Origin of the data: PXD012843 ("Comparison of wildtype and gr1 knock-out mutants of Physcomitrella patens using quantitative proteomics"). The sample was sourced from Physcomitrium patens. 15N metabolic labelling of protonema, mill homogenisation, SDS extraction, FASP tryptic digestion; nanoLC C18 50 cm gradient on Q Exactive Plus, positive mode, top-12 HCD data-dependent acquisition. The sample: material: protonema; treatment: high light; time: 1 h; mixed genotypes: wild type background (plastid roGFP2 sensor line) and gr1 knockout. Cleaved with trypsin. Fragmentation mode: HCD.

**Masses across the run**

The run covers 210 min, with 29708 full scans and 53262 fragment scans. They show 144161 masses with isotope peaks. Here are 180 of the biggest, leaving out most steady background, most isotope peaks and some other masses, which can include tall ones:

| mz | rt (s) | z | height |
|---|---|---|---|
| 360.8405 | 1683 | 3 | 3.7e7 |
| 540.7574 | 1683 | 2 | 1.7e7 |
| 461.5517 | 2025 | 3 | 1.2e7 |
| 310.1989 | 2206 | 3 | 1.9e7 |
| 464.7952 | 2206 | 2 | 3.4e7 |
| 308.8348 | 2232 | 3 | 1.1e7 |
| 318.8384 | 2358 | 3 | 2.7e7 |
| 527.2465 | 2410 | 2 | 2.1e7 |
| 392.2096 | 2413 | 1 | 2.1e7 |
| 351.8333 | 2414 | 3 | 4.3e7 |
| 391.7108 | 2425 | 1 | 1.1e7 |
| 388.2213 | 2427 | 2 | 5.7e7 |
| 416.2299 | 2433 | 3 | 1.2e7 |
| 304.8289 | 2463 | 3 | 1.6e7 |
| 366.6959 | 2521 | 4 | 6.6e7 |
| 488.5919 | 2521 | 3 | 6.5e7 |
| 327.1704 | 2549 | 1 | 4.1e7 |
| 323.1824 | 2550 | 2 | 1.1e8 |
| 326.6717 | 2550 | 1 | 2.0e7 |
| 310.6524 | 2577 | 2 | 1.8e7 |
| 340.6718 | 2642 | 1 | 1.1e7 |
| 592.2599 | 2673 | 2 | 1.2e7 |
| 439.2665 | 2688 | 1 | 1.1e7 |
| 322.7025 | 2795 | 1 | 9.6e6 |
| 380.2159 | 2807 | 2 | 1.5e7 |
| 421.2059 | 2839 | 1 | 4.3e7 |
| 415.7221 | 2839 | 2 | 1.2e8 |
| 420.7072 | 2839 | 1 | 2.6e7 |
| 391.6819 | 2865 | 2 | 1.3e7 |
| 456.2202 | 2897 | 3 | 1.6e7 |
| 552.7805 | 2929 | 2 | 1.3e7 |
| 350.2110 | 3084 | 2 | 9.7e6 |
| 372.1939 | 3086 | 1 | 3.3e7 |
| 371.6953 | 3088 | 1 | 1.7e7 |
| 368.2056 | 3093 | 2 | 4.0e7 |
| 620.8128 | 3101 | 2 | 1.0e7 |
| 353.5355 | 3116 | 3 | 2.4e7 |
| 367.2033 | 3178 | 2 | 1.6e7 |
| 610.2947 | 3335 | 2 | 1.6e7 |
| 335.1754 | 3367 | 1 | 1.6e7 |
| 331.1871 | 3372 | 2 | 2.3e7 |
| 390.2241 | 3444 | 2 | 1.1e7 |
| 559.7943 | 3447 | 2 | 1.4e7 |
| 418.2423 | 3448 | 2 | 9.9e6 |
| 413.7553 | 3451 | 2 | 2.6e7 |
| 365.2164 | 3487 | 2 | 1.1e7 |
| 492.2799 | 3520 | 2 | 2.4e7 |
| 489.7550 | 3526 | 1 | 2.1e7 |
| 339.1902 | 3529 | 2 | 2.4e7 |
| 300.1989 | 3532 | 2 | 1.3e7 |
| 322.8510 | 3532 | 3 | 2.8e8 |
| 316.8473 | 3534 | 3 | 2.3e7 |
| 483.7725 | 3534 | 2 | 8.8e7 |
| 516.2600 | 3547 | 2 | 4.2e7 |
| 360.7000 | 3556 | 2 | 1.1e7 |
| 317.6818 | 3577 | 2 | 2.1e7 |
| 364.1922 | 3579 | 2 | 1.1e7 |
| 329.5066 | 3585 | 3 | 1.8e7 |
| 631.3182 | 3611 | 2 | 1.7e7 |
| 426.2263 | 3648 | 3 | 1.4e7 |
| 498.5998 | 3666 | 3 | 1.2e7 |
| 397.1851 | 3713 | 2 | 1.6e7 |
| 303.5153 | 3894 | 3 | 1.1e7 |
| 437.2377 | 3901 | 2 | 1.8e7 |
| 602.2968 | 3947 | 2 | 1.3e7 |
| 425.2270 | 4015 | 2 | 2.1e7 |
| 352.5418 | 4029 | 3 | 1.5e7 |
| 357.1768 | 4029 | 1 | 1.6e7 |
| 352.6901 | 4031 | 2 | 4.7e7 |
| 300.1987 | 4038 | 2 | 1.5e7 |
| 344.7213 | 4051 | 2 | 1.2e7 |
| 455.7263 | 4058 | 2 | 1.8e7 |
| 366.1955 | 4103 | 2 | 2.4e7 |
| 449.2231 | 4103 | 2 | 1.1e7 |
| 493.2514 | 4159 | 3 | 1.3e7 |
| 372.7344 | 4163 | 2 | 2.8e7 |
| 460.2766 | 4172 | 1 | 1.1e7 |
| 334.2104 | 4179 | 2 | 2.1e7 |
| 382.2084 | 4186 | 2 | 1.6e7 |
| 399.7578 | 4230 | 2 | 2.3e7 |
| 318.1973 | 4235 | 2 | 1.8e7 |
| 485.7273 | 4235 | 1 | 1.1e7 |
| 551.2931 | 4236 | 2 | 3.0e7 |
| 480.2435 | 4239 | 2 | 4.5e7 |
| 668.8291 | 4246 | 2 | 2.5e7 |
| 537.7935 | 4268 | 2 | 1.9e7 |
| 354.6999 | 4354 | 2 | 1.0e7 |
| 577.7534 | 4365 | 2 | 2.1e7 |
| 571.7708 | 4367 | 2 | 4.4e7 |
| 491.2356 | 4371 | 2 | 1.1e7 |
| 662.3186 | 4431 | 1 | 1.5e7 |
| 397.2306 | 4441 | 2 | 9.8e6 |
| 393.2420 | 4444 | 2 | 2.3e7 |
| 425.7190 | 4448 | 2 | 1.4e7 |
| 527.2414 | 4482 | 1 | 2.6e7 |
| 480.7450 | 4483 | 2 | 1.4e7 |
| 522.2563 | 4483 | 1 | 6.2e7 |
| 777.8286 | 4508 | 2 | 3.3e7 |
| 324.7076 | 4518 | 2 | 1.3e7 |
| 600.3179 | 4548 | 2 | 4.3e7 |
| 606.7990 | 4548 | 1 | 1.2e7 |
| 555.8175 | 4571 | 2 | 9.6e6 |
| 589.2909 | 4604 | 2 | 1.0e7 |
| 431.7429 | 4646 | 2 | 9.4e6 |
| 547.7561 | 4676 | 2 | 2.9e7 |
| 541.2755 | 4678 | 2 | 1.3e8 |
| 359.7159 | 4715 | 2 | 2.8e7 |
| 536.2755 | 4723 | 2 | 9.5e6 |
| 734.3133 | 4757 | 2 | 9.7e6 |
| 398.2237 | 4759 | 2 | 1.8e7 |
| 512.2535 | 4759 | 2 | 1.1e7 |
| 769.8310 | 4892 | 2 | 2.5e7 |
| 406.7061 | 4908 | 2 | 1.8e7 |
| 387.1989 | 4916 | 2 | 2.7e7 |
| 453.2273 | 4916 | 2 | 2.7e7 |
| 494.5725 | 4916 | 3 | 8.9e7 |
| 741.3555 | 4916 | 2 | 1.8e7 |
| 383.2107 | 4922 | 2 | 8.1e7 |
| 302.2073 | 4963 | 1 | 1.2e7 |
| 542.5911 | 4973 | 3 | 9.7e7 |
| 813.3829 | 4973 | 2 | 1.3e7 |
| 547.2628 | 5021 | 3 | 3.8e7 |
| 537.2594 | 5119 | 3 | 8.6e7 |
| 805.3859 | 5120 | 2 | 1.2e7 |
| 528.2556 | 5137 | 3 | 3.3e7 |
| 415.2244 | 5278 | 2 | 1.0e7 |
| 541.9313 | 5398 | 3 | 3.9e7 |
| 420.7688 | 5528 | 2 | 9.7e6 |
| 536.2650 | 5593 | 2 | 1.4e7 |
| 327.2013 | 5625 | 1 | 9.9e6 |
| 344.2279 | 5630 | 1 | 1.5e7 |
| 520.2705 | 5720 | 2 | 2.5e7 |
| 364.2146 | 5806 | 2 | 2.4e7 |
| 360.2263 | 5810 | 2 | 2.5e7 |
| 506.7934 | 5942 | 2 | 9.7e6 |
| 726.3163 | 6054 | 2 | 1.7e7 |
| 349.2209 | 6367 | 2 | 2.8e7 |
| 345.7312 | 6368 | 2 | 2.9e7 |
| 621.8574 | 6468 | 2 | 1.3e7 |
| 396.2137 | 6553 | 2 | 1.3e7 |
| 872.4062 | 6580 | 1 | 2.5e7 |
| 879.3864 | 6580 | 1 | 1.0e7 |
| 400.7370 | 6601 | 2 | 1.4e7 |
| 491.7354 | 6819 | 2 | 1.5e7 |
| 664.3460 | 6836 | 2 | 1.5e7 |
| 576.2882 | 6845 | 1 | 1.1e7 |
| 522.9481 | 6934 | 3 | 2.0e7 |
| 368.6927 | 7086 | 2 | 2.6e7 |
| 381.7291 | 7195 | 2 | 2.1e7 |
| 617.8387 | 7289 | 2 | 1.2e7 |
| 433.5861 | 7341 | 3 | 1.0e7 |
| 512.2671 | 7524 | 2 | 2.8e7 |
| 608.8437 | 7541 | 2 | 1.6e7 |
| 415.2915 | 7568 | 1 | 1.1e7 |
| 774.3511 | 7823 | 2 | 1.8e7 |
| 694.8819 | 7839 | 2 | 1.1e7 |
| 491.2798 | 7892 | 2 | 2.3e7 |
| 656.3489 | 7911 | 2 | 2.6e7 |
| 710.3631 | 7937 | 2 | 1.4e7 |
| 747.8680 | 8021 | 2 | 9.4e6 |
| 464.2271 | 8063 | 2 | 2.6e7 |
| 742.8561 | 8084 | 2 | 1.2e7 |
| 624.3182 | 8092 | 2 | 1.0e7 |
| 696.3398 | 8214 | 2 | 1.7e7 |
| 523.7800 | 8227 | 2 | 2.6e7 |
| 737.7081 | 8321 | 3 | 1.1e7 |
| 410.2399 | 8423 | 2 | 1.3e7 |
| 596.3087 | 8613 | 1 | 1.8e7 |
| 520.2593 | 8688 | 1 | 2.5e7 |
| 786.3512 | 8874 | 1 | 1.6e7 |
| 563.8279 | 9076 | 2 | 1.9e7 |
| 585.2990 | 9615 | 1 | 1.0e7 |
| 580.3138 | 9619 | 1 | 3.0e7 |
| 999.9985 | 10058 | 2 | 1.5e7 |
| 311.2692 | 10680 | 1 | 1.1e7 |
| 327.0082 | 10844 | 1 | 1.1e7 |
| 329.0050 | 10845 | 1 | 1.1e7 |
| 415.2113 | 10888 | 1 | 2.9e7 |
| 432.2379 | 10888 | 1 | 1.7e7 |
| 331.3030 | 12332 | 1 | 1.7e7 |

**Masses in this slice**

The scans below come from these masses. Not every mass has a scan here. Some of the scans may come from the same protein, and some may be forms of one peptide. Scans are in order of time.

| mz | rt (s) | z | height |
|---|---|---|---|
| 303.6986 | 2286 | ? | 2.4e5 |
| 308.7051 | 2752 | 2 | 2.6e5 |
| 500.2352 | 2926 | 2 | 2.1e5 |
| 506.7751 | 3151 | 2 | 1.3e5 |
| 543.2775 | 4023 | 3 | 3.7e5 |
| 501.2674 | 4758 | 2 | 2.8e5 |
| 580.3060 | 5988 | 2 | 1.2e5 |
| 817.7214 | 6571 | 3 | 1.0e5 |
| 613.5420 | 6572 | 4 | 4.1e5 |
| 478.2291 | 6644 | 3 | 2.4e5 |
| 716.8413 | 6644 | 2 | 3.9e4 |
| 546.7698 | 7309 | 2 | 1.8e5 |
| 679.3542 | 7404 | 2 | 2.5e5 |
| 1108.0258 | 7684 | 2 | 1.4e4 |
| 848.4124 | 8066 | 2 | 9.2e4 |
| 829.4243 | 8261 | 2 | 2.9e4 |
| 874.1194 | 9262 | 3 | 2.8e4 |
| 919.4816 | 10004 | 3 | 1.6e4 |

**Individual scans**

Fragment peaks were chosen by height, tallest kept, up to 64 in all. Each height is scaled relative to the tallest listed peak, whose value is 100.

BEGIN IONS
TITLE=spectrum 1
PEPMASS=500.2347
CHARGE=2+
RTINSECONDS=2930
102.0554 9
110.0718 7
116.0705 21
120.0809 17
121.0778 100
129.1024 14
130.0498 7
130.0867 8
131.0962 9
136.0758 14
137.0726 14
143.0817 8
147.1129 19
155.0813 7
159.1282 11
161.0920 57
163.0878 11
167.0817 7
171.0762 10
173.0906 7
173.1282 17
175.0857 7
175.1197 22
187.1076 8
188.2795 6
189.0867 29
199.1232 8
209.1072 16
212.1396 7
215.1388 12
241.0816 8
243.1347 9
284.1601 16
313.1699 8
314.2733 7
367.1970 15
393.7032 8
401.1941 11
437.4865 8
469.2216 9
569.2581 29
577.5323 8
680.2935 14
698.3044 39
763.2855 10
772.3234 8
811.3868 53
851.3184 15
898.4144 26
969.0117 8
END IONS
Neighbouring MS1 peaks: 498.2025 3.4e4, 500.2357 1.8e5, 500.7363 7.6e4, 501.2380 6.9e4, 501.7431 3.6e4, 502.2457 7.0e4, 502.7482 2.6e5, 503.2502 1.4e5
Peptide: TSLESDGYK
Reliability: 0.99
From: SOUL heme-binding protein (LOC112277005, A9RNA0)
Assigned peaks:
| m/z | ion |
|---|---|
| 102.0554 | Imm-E |
| 129.1024 | y1-H2O |
| 130.0867 | y1-NH3 |
| 136.0758 | Imm-Y |
| 147.1129 | y1 |
| 161.0920 | a2 |
| 171.0762 | b2-H2O |
| 189.0867 | b2 |
| 215.1388 | internal LE-CO |
| 243.1347 | internal LE |
| 284.1601 | b3-H2O |
| 367.1970 | y3 |
| 569.2581 | y5 |
| 680.2935 | y6-H2O |
| 698.3044 | y6 |
| 811.3868 | y7 |
| 898.4144 | y8 |

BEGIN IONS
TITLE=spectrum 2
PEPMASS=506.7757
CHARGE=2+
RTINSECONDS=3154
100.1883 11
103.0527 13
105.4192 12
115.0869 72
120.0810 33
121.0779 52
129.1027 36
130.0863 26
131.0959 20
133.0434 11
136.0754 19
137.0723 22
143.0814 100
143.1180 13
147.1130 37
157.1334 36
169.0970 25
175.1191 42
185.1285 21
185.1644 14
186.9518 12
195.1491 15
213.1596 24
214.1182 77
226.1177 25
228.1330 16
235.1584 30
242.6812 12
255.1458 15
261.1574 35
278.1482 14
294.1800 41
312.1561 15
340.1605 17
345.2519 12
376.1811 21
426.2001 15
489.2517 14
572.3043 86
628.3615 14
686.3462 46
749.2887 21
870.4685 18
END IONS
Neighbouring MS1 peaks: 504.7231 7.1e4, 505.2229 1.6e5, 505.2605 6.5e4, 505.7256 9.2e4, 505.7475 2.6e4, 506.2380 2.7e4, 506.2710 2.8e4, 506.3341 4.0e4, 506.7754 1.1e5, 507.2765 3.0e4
Peptide: AAAINPVDNK
Reliability: 0.99
From: Enoyl reductase (ER) domain-containing protein (LOC112279286, A0A7I4DHT4)
Assigned peaks:
| m/z | ion |
|---|---|
| 115.0869 | a2 |
| 129.1027 | y1-H2O |
| 130.0863 | y1-NH3 |
| 143.0814 | b2 |
| 147.1130 | y1 |
| 157.1334 | internal AI-CO |
| 185.1285 | internal AI |
| 214.1182 | b3 |
| 228.1330 | internal IN |
| 261.1574 | y2 |
| 312.1561 | internal PVD |
| 376.1811 | y3 |
| 426.2001 | internal NPVD |
| 572.3043 | y5 |
| 686.3462 | y6 |
| 870.4685 | y8 |

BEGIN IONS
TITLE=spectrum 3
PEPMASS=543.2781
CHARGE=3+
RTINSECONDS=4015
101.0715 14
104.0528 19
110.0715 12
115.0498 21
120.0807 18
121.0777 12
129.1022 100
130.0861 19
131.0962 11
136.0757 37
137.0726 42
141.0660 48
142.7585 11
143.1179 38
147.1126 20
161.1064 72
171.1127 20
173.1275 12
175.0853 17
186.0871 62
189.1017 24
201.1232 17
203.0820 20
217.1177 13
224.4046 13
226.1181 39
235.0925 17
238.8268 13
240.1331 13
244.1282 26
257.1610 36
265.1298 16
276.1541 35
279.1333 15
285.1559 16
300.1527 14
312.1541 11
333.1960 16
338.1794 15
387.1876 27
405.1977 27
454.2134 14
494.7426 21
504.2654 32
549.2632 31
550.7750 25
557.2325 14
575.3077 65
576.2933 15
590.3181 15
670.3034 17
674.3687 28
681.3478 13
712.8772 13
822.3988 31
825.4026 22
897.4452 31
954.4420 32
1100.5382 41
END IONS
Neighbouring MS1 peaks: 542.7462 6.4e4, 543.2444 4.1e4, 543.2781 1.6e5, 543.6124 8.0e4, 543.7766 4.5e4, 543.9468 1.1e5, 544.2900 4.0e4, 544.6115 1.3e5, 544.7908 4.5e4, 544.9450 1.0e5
Peptide: GGAVDKPAEEVAVEEK
Reliability: 0.99
From: Eukaryotic translation initiation factor 5B (LOC112280811, A0A2K1KQE7)
Assigned peaks:
| m/z | ion |
|---|---|
| 115.0498 | b2 |
| 129.1022 | y1-H2O |
| 130.0861 | y1-NH3 |
| 147.1126 | y1 |
| 186.0871 | b3 |
| 257.1610 | a4 |
| 276.1541 | y2 |
| 285.1559 | b4 |
| 300.1527 | internal EVA |
| 387.1876 | y3-H2O |
| 405.1977 | y3 |
| 504.2654 | y4 |
| 550.7750 | y10(2+) |
| 575.3077 | y5 |
| 674.3687 | y6 |
| 825.4026 | b9 |
| 954.4420 | b10 |
| 1100.5382 | y10 |

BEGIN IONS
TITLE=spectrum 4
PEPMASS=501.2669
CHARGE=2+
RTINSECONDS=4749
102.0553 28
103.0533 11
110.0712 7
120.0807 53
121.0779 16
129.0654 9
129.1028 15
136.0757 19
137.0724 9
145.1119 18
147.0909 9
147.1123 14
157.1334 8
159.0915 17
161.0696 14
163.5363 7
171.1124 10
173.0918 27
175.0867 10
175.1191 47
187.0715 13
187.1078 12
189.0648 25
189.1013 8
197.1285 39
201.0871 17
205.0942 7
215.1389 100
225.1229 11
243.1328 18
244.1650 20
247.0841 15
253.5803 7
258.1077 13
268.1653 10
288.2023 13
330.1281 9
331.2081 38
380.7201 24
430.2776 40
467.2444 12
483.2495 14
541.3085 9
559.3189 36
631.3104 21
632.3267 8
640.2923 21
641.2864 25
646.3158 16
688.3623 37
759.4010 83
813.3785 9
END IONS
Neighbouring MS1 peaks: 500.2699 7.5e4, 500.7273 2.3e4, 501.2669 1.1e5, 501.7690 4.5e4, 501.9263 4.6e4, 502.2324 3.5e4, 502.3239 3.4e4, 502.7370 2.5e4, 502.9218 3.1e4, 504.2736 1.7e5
Peptide: ELAEEVGVR
Reliability: 0.99
From: Eukaryotic translation initiation factor 5B (LOC112280811, A0A2K1KQE7)
Assigned peaks:
| m/z | ion |
|---|---|
| 102.0553 | a1 |
| 173.0918 | internal AE-CO |
| 175.1191 | y1 |
| 201.0871 | internal AE |
| 215.1389 | a2 |
| 225.1229 | b2-H2O |
| 243.1328 | b2 |
| 330.1281 | internal AEE |
| 331.2081 | y3 |
| 430.2776 | y4 |
| 541.3085 | y5-H2O |
| 559.3189 | y5 |
| 688.3623 | y6 |
| 759.4010 | y7 |

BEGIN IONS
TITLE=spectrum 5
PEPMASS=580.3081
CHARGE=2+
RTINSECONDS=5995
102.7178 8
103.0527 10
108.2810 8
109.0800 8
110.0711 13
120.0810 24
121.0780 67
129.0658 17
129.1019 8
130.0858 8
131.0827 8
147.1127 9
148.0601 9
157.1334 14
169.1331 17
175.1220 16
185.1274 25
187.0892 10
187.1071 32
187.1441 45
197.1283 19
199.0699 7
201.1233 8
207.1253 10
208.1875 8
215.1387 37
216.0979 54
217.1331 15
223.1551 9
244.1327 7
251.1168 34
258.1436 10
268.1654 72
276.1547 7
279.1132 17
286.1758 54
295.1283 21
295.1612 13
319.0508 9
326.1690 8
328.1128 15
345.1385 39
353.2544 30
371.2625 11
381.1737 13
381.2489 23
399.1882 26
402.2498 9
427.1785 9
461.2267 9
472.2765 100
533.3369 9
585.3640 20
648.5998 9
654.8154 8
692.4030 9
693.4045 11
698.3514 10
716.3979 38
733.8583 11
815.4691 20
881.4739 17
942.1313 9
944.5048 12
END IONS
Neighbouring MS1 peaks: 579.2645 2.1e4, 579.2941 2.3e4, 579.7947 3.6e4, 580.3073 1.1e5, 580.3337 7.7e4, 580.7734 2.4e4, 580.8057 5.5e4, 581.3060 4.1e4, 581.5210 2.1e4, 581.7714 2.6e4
Peptide: TNEVMIPVEK
Reliability: 0.99
From: SOUL heme-binding protein (LOC112277005, A9RNA0)
Assigned peaks:
| m/z | ion |
|---|---|
| 129.1019 | y1-H2O |
| 130.0858 | y1-NH3 |
| 147.1127 | y1 |
| 199.0699 | b2-NH3 |
| 216.0979 | b2 |
| 258.1436 | y2-H2O |
| 276.1547 | y2 |
| 326.1690 | internal PVE |
| 328.1128 | b3-NH3 |
| 345.1385 | b3 |
| 427.1785 | b4-NH3 |
| 472.2765 | y4 |
| 585.3640 | y5 |
| 716.3979 | y6 |
| 815.4691 | y7 |
| 944.5048 | y8 |

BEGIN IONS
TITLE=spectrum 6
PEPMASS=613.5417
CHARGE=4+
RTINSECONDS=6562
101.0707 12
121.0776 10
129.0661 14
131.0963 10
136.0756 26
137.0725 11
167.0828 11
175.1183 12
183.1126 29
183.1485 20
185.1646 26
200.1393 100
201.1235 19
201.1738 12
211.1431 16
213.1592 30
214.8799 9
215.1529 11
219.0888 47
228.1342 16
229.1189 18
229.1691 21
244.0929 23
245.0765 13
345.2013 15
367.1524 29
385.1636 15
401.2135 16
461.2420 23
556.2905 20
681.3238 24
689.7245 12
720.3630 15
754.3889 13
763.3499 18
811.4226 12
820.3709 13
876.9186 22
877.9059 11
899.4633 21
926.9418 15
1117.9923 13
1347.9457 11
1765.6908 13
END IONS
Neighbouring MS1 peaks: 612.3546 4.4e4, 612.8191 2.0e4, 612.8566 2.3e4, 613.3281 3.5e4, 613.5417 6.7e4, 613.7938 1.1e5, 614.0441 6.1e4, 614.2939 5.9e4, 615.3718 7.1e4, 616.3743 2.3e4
Peptide: NLGADEVLDYHSTDYTQKPER
Reliability: 0.90
From: Enoyl reductase (ER) domain-containing protein (LOC112279286, A0A7I4DHT4)
Assigned peaks:
| m/z | ion |
|---|---|
| 101.0707 | Imm-Q |
| 136.0756 | Imm-Y |
| 175.1183 | y1 |
| 200.1393 | a2 |
| 228.1342 | b2 |
| 244.0929 | internal GAD |
| 401.2135 | y3 |
| 461.2420 | y7(2+) |
| 681.3238 | y11(2+) |
| 820.3709 | y13(2+) |
| 876.9186 | y14(2+) |

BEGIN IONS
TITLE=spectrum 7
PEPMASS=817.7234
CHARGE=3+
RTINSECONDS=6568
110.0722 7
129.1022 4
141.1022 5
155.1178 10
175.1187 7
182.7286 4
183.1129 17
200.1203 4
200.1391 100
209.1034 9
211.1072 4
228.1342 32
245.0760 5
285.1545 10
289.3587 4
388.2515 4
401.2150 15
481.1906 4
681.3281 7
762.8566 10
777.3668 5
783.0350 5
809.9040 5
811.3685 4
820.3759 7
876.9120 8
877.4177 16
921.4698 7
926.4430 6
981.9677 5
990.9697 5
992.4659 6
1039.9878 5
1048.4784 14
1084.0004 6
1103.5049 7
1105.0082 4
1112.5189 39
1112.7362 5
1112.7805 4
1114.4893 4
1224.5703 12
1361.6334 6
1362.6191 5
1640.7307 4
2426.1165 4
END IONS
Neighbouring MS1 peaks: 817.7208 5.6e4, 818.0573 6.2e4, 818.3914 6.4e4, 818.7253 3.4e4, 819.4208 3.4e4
The same neutral mass as scan 6, in a different charge state and at about the same time. Shared peaks include scan 6's b2, y1, y3, y11(2+), y13(2+) and y14(2+).
Peptide: NLGADEVLDYHSTDYTQKPER
Reliability: 0.99
From: Enoyl reductase (ER) domain-containing protein (LOC112279286, A0A7I4DHT4)
Assigned peaks:
| m/z | ion |
|---|---|
| 110.0722 | Imm-H |
| 175.1187 | y1 |
| 200.1391 | a2 |
| 211.1072 | b2-NH3 |
| 228.1342 | b2 |
| 245.0760 | internal DE |
| 285.1545 | b3 |
| 401.2150 | y3 |
| 481.1906 | internal TDYT |
| 681.3281 | y11(2+) |
| 762.8566 | y12(2+) |
| 811.3685 | y13-H2O(2+) |
| 820.3759 | y13(2+) |
| 876.9120 | y14(2+) |
| 921.4698 | y7 |
| 926.4430 | y15(2+) |
| 981.9677 | y16-H2O(2+) |
| 990.9697 | y16(2+) |
| 1048.4784 | y17(2+) |
| 1084.0004 | y18(2+) |
| 1103.5049 | y19-H2O(2+) |
| 1112.5189 | y19(2+) |
| 1224.5703 | y10 |
| 1361.6334 | y11 |

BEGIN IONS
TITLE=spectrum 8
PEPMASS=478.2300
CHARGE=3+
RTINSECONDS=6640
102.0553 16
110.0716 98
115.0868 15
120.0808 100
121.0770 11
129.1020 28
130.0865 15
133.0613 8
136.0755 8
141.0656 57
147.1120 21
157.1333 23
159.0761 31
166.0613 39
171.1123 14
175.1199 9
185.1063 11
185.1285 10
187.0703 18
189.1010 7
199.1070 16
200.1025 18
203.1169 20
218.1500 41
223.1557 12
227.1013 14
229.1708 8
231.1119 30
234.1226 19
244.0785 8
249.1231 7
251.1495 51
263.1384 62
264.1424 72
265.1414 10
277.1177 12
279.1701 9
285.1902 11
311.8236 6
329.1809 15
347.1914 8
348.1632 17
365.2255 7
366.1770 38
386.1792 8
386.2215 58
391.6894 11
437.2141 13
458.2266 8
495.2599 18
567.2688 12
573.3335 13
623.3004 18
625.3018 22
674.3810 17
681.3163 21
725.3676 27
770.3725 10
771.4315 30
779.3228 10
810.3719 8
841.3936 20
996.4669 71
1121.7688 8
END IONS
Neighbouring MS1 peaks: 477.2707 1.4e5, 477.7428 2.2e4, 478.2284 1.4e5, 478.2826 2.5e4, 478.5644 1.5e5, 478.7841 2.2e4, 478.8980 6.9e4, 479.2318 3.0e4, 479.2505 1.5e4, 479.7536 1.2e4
Peptide: ADIHPEFFEEAK
Reliability: 0.99
From: Large ribosomal subunit protein bL31c (LOC112281585, A0A7I4DJV1)
Assigned peaks:
| m/z | ion |
|---|---|
| 102.0553 | Imm-E |
| 110.0716 | Imm-H |
| 120.0808 | Imm-F |
| 129.1020 | y1-H2O |
| 130.0865 | y1-NH3 |
| 147.1120 | y1 |
| 159.0761 | a2 |
| 187.0703 | b2 |
| 218.1500 | y2 |
| 329.1809 | y3-H2O |
| 347.1914 | y3 |
| 366.1770 | internal DIH |
| 437.2141 | b4 |
| 458.2266 | y4-H2O |
| 567.2688 | y9(2+) |
| 623.3004 | y5 |
| 681.3163 | y11(2+) |
| 770.3725 | y6 |
| 779.3228 | internal PEFFEE |
| 810.3719 | b7 |
| 996.4669 | y8 |

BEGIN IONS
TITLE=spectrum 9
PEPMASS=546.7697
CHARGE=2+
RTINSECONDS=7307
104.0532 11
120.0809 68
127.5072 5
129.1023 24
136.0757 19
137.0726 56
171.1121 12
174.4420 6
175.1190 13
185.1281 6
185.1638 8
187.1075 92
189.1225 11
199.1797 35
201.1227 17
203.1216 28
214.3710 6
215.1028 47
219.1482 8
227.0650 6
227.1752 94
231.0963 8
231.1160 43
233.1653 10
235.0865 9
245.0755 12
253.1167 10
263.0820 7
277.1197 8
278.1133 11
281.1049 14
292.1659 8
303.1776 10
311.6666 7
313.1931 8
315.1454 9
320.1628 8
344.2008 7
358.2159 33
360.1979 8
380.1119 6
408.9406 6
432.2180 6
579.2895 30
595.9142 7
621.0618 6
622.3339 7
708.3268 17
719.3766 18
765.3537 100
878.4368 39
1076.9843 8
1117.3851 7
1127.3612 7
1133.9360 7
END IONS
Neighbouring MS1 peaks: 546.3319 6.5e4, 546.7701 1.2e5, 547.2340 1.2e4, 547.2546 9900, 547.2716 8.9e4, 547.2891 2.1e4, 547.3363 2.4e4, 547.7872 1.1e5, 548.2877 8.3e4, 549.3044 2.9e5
Peptide: DVIGEFEQR
Reliability: 0.99
From: Eukaryotic translation initiation factor 5B (LOC112280811, A0A2K1KQE7)
Assigned peaks:
| m/z | ion |
|---|---|
| 120.0809 | Imm-F |
| 175.1190 | y1 |
| 187.1075 | a2 |
| 215.1028 | b2 |
| 303.1776 | y2 |
| 432.2180 | y3 |
| 579.2895 | y4 |
| 708.3268 | y5 |
| 765.3537 | y6 |
| 878.4368 | y7 |

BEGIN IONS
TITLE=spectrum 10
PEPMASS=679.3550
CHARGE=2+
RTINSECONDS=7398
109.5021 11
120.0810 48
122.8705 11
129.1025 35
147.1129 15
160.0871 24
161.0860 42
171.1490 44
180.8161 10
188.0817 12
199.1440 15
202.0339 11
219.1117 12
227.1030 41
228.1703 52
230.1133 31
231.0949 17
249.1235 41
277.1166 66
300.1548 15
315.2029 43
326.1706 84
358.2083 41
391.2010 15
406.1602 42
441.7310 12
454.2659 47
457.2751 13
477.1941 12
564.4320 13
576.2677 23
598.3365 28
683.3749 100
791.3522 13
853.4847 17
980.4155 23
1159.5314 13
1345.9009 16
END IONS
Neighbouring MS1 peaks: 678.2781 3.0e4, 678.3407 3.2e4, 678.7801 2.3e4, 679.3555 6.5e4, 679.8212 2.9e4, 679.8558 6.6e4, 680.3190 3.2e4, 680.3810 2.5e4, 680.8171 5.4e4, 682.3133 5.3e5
Peptide: FEEVAVPEVKPN
Reliability: 0.99
From: Enoyl reductase (ER) domain-containing protein (LOC112279286, A0A7I4DHT4)
Assigned peaks:
| m/z | ion |
|---|---|
| 120.0810 | Imm-F |
| 230.1133 | y2 |
| 249.1235 | a2 |
| 277.1166 | b2 |
| 300.1548 | internal EVA |
| 326.1706 | internal VPE |
| 358.2083 | y3 |
| 406.1602 | b3 |
| 454.2659 | internal PEVK |
| 457.2751 | y4 |
| 576.2677 | b5 |
| 683.3749 | y6 |
| 853.4847 | y8 |

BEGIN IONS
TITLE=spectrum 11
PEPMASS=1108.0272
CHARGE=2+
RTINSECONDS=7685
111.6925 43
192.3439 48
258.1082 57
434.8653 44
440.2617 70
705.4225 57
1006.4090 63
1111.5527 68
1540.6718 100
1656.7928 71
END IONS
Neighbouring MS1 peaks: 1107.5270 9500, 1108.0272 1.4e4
Peptide: EQFGIVADQDSPTGEEAPAPR with an M+1 precursor
Reliability: 0.60
From: Eukaryotic translation initiation factor 5B (LOC112280811, A0A2K1KQE7), if the peptide is right
Assigned peaks:
| m/z | ion |
|---|---|
| 258.1082 | b2 |
| 440.2617 | y4 |
| 1111.5527 | y11 |
| 1540.6718 | y15 |

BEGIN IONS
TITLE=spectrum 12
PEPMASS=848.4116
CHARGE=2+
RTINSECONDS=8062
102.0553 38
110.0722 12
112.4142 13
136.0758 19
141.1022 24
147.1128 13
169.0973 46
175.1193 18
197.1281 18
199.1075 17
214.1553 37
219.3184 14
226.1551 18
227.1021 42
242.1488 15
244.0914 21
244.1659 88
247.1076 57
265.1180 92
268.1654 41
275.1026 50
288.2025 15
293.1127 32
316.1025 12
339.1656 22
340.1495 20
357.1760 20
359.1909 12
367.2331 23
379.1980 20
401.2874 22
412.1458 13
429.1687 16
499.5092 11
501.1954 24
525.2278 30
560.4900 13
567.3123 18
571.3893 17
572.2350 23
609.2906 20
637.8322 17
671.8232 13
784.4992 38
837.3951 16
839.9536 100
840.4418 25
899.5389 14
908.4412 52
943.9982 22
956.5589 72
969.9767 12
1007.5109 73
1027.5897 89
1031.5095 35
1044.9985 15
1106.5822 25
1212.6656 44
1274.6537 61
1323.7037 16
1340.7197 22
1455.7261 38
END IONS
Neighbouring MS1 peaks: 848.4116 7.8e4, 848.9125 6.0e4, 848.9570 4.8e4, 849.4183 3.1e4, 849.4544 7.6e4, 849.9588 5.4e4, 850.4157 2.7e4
Peptide: EYEPAVVAEVSYDPK
Reliability: 0.99
From: SOUL heme-binding protein (LOC112277005, A9RNA0)
Assigned peaks:
| m/z | ion |
|---|---|
| 102.0553 | a1 |
| 136.0758 | Imm-Y |
| 147.1128 | y1 |
| 226.1551 | y2-H2O |
| 244.1659 | y2 |
| 265.1180 | a2 |
| 268.1654 | internal PAV |
| 275.1026 | b2-H2O |
| 293.1127 | b2 |
| 359.1909 | y3 |
| 367.2331 | internal PAVV |
| 501.1954 | b4-H2O |
| 567.3123 | internal PAVVAE |
| 572.2350 | b5-H2O |
| 609.2906 | y5 |
| 637.8322 | y12(2+) |
| 837.3951 | y7 |
| 908.4412 | y8 |
| 1007.5109 | y9 |
| 1106.5822 | y10 |
| 1274.6537 | y12 |
Looks chimeric with: QLDQGQAGDNVGLLIR [z=2] - y1 175.1193, b2 242.1488, y2 288.2025, b3 357.1760, y3 401.2874, y5 571.3893, y7 784.4992, y9 956.5589, y10 1027.5897, y12 1212.6656, y13 1340.7197

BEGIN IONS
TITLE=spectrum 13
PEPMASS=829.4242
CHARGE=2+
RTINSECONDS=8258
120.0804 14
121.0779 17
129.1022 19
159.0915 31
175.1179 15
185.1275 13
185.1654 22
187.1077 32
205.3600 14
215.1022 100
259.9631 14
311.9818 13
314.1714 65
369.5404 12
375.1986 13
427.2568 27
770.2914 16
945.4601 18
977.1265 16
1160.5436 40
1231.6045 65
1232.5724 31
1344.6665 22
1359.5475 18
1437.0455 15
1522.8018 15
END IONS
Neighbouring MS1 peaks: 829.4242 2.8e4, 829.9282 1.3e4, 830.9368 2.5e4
Peptide: DVVIANTDNVLEAER
Reliability: 0.99
From: a variant or close relative of Glucose-1-phosphate adenylyltransferase (LOC112292056, A0A2K1LAG2)
Assigned peaks:
| m/z | ion |
|---|---|
| 175.1179 | y1 |
| 185.1275 | internal IA |
| 187.1077 | a2 |
| 215.1022 | b2 |
| 314.1714 | b3 |
| 375.1986 | y3 |
| 427.2568 | b4 |
| 945.4601 | y8 |
| 1160.5436 | y10 |
| 1231.6045 | y11 |
| 1344.6665 | y12 |

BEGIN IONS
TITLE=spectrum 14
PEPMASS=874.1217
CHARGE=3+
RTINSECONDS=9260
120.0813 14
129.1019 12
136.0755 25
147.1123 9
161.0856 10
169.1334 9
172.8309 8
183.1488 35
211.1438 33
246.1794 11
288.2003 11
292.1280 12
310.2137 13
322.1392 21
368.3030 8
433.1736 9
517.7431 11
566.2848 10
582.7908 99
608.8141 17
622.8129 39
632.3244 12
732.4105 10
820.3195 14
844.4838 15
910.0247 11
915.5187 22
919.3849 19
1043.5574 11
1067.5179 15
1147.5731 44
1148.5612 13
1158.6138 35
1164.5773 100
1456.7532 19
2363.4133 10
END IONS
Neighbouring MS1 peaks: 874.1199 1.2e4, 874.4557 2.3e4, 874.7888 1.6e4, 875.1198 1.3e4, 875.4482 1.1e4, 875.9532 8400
Peptide: TGYLGDKDSPLPIVPGYDC[Carbamidomethyl]AGVVVK
Reliability: 0.90
From: Enoyl reductase (ER) domain-containing protein (LOC112279286, A0A7I4DHT4)
Assigned peaks:
| m/z | ion |
|---|---|
| 129.1019 | y1-H2O |
| 136.0755 | Imm-Y |
| 147.1123 | y1 |
| 183.1488 | internal PL-CO |
| 211.1438 | internal PL |
| 246.1794 | y2 |
| 310.2137 | internal PIV |
| 322.1392 | b3 |
| 433.1736 | internal PGYD |
| 517.7431 | b10(2+) |
| 582.7908 | y11(2+) |
| 622.8129 | b12(2+) |
| 632.3244 | y12(2+) |
| 732.4105 | y7 |
| 1067.5179 | y10 |
| 1147.5731 | b11 |
| 1164.5773 | y11 |
| 1456.7532 | b14 |

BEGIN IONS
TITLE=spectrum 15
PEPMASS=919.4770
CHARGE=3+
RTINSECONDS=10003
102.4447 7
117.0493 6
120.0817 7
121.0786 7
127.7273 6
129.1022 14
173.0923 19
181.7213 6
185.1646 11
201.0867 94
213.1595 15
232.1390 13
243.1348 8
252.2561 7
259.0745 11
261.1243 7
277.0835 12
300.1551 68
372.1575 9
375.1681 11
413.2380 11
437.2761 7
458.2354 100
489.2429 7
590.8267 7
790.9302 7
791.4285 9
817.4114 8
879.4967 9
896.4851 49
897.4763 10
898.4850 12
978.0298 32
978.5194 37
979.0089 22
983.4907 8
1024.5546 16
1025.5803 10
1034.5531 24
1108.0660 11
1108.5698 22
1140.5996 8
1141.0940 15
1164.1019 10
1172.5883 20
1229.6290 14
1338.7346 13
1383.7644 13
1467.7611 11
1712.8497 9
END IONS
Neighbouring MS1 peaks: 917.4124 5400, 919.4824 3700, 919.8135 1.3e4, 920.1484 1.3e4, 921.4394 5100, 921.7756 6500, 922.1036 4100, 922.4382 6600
Peptide: AEVLEM[Oxidation]LNPYLESGAVKPIIDPEGR
Reliability: 0.99
From: Enoyl reductase (ER) domain-containing protein (LOC112279286, A0A7I4DHT4)
Assigned peaks:
| m/z | ion |
|---|---|
| 173.0923 | a2 |
| 185.1646 | internal VL-CO |
| 201.0867 | b2 |
| 213.1595 | internal VL |
| 232.1390 | y2 |
| 243.1348 | internal LE |
| 259.0745 | internal EM[Oxidation]-H2O |
| 261.1243 | internal M[Oxidation]L |
| 277.0835 | internal EM[Oxidation] |
| 300.1551 | b3 |
| 375.1681 | internal M[Oxidation]LN |
| 413.2380 | b4 |
| 458.2354 | y4 |
| 790.9302 | y15(2+) |
| 791.4285 | y15(2+) 13C |
| 896.4851 | y8 |
| 1034.5531 | y19(2+) |
| 1108.0660 | y20(2+) |
| 1108.5698 | y20(2+) 13C |
| 1140.5996 | y21-CH4SO(2+) |
| 1141.0940 | b21-H2O(2+) |
| 1172.5883 | y21(2+) |
| 1338.7346 | y13 |
| 1467.7611 | y14 |

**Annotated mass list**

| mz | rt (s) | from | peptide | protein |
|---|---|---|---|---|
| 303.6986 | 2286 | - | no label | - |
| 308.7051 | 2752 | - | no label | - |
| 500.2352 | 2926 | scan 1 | TSLESDGYK | SOUL heme-binding protein (A9RNA0) |
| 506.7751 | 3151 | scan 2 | AAAINPVDNK | Enoyl reductase (ER) domain-containing protein (A0A7I4DHT4) |
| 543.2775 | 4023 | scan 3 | GGAVDKPAEEVAVEEK | Eukaryotic translation initiation factor 5B (A0A2K1KQE7) |
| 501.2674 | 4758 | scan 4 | ELAEEVGVR | Eukaryotic translation initiation factor 5B (A0A2K1KQE7) |
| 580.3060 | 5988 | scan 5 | TNEVMIPVEK | SOUL heme-binding protein (A9RNA0) |
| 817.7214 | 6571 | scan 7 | NLGADEVLDYHSTDYTQKPER | Enoyl reductase (ER) domain-containing protein (A0A7I4DHT4) |
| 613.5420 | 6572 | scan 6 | NLGADEVLDYHSTDYTQKPER | Enoyl reductase (ER) domain-containing protein (A0A7I4DHT4) |
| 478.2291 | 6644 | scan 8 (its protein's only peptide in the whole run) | ADIHPEFFEEAK | Large ribosomal subunit protein bL31c (A0A7I4DJV1) (rests on one peptide) |
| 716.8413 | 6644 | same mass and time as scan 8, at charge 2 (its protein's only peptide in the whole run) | ADIHPEFFEEAK | Large ribosomal subunit protein bL31c (A0A7I4DJV1) (rests on one peptide) |
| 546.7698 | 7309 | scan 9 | DVIGEFEQR | Eukaryotic translation initiation factor 5B (A0A2K1KQE7) |
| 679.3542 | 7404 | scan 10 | FEEVAVPEVKPN | Enoyl reductase (ER) domain-containing protein (A0A7I4DHT4) |
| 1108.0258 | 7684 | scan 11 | EQFGIVADQDSPTGEEAPAPR with an M+1 precursor (uncertain) | Eukaryotic translation initiation factor 5B (A0A2K1KQE7), if the peptide is right |
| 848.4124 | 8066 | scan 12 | EYEPAVVAEVSYDPK | SOUL heme-binding protein (A9RNA0) |
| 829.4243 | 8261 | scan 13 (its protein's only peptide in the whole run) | DVVIANTDNVLEAER | a variant or close relative of Glucose-1-phosphate adenylyltransferase (A0A2K1LAG2) (rests on one peptide) |
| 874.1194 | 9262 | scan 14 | TGYLGDKDSPLPIVPGYDC[Carbamidomethyl]AGVVVK | Enoyl reductase (ER) domain-containing protein (A0A7I4DHT4) |
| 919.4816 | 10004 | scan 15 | AEVLEM[Oxidation]LNPYLESGAVKPIIDPEGR | Enoyl reductase (ER) domain-containing protein (A0A7I4DHT4) |

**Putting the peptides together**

- Scans 1, 5 and 12: 3 peptides of SOUL heme-binding protein (LOC112277005, A9RNA0). These scans cover residues 28-42, 171-179 and 200-209 of its 211 residues.
- Scans 2, 6, 7, 10, 14 and 15: 5 peptides of Enoyl reductase (ER) domain-containing protein (LOC112279286, A0A7I4DHT4). These scans cover residues 167-178, 186-195, 198-222, 342-362 and 405-429 of its 457 residues.
- Scans 3, 4 and 9: 3 peptides of Eukaryotic translation initiation factor 5B (LOC112280811, A0A2K1KQE7). These scans cover residues 540-555, 1016-1024 and 1284-1292 of its 1458 residues. Scan 11 may belong here too.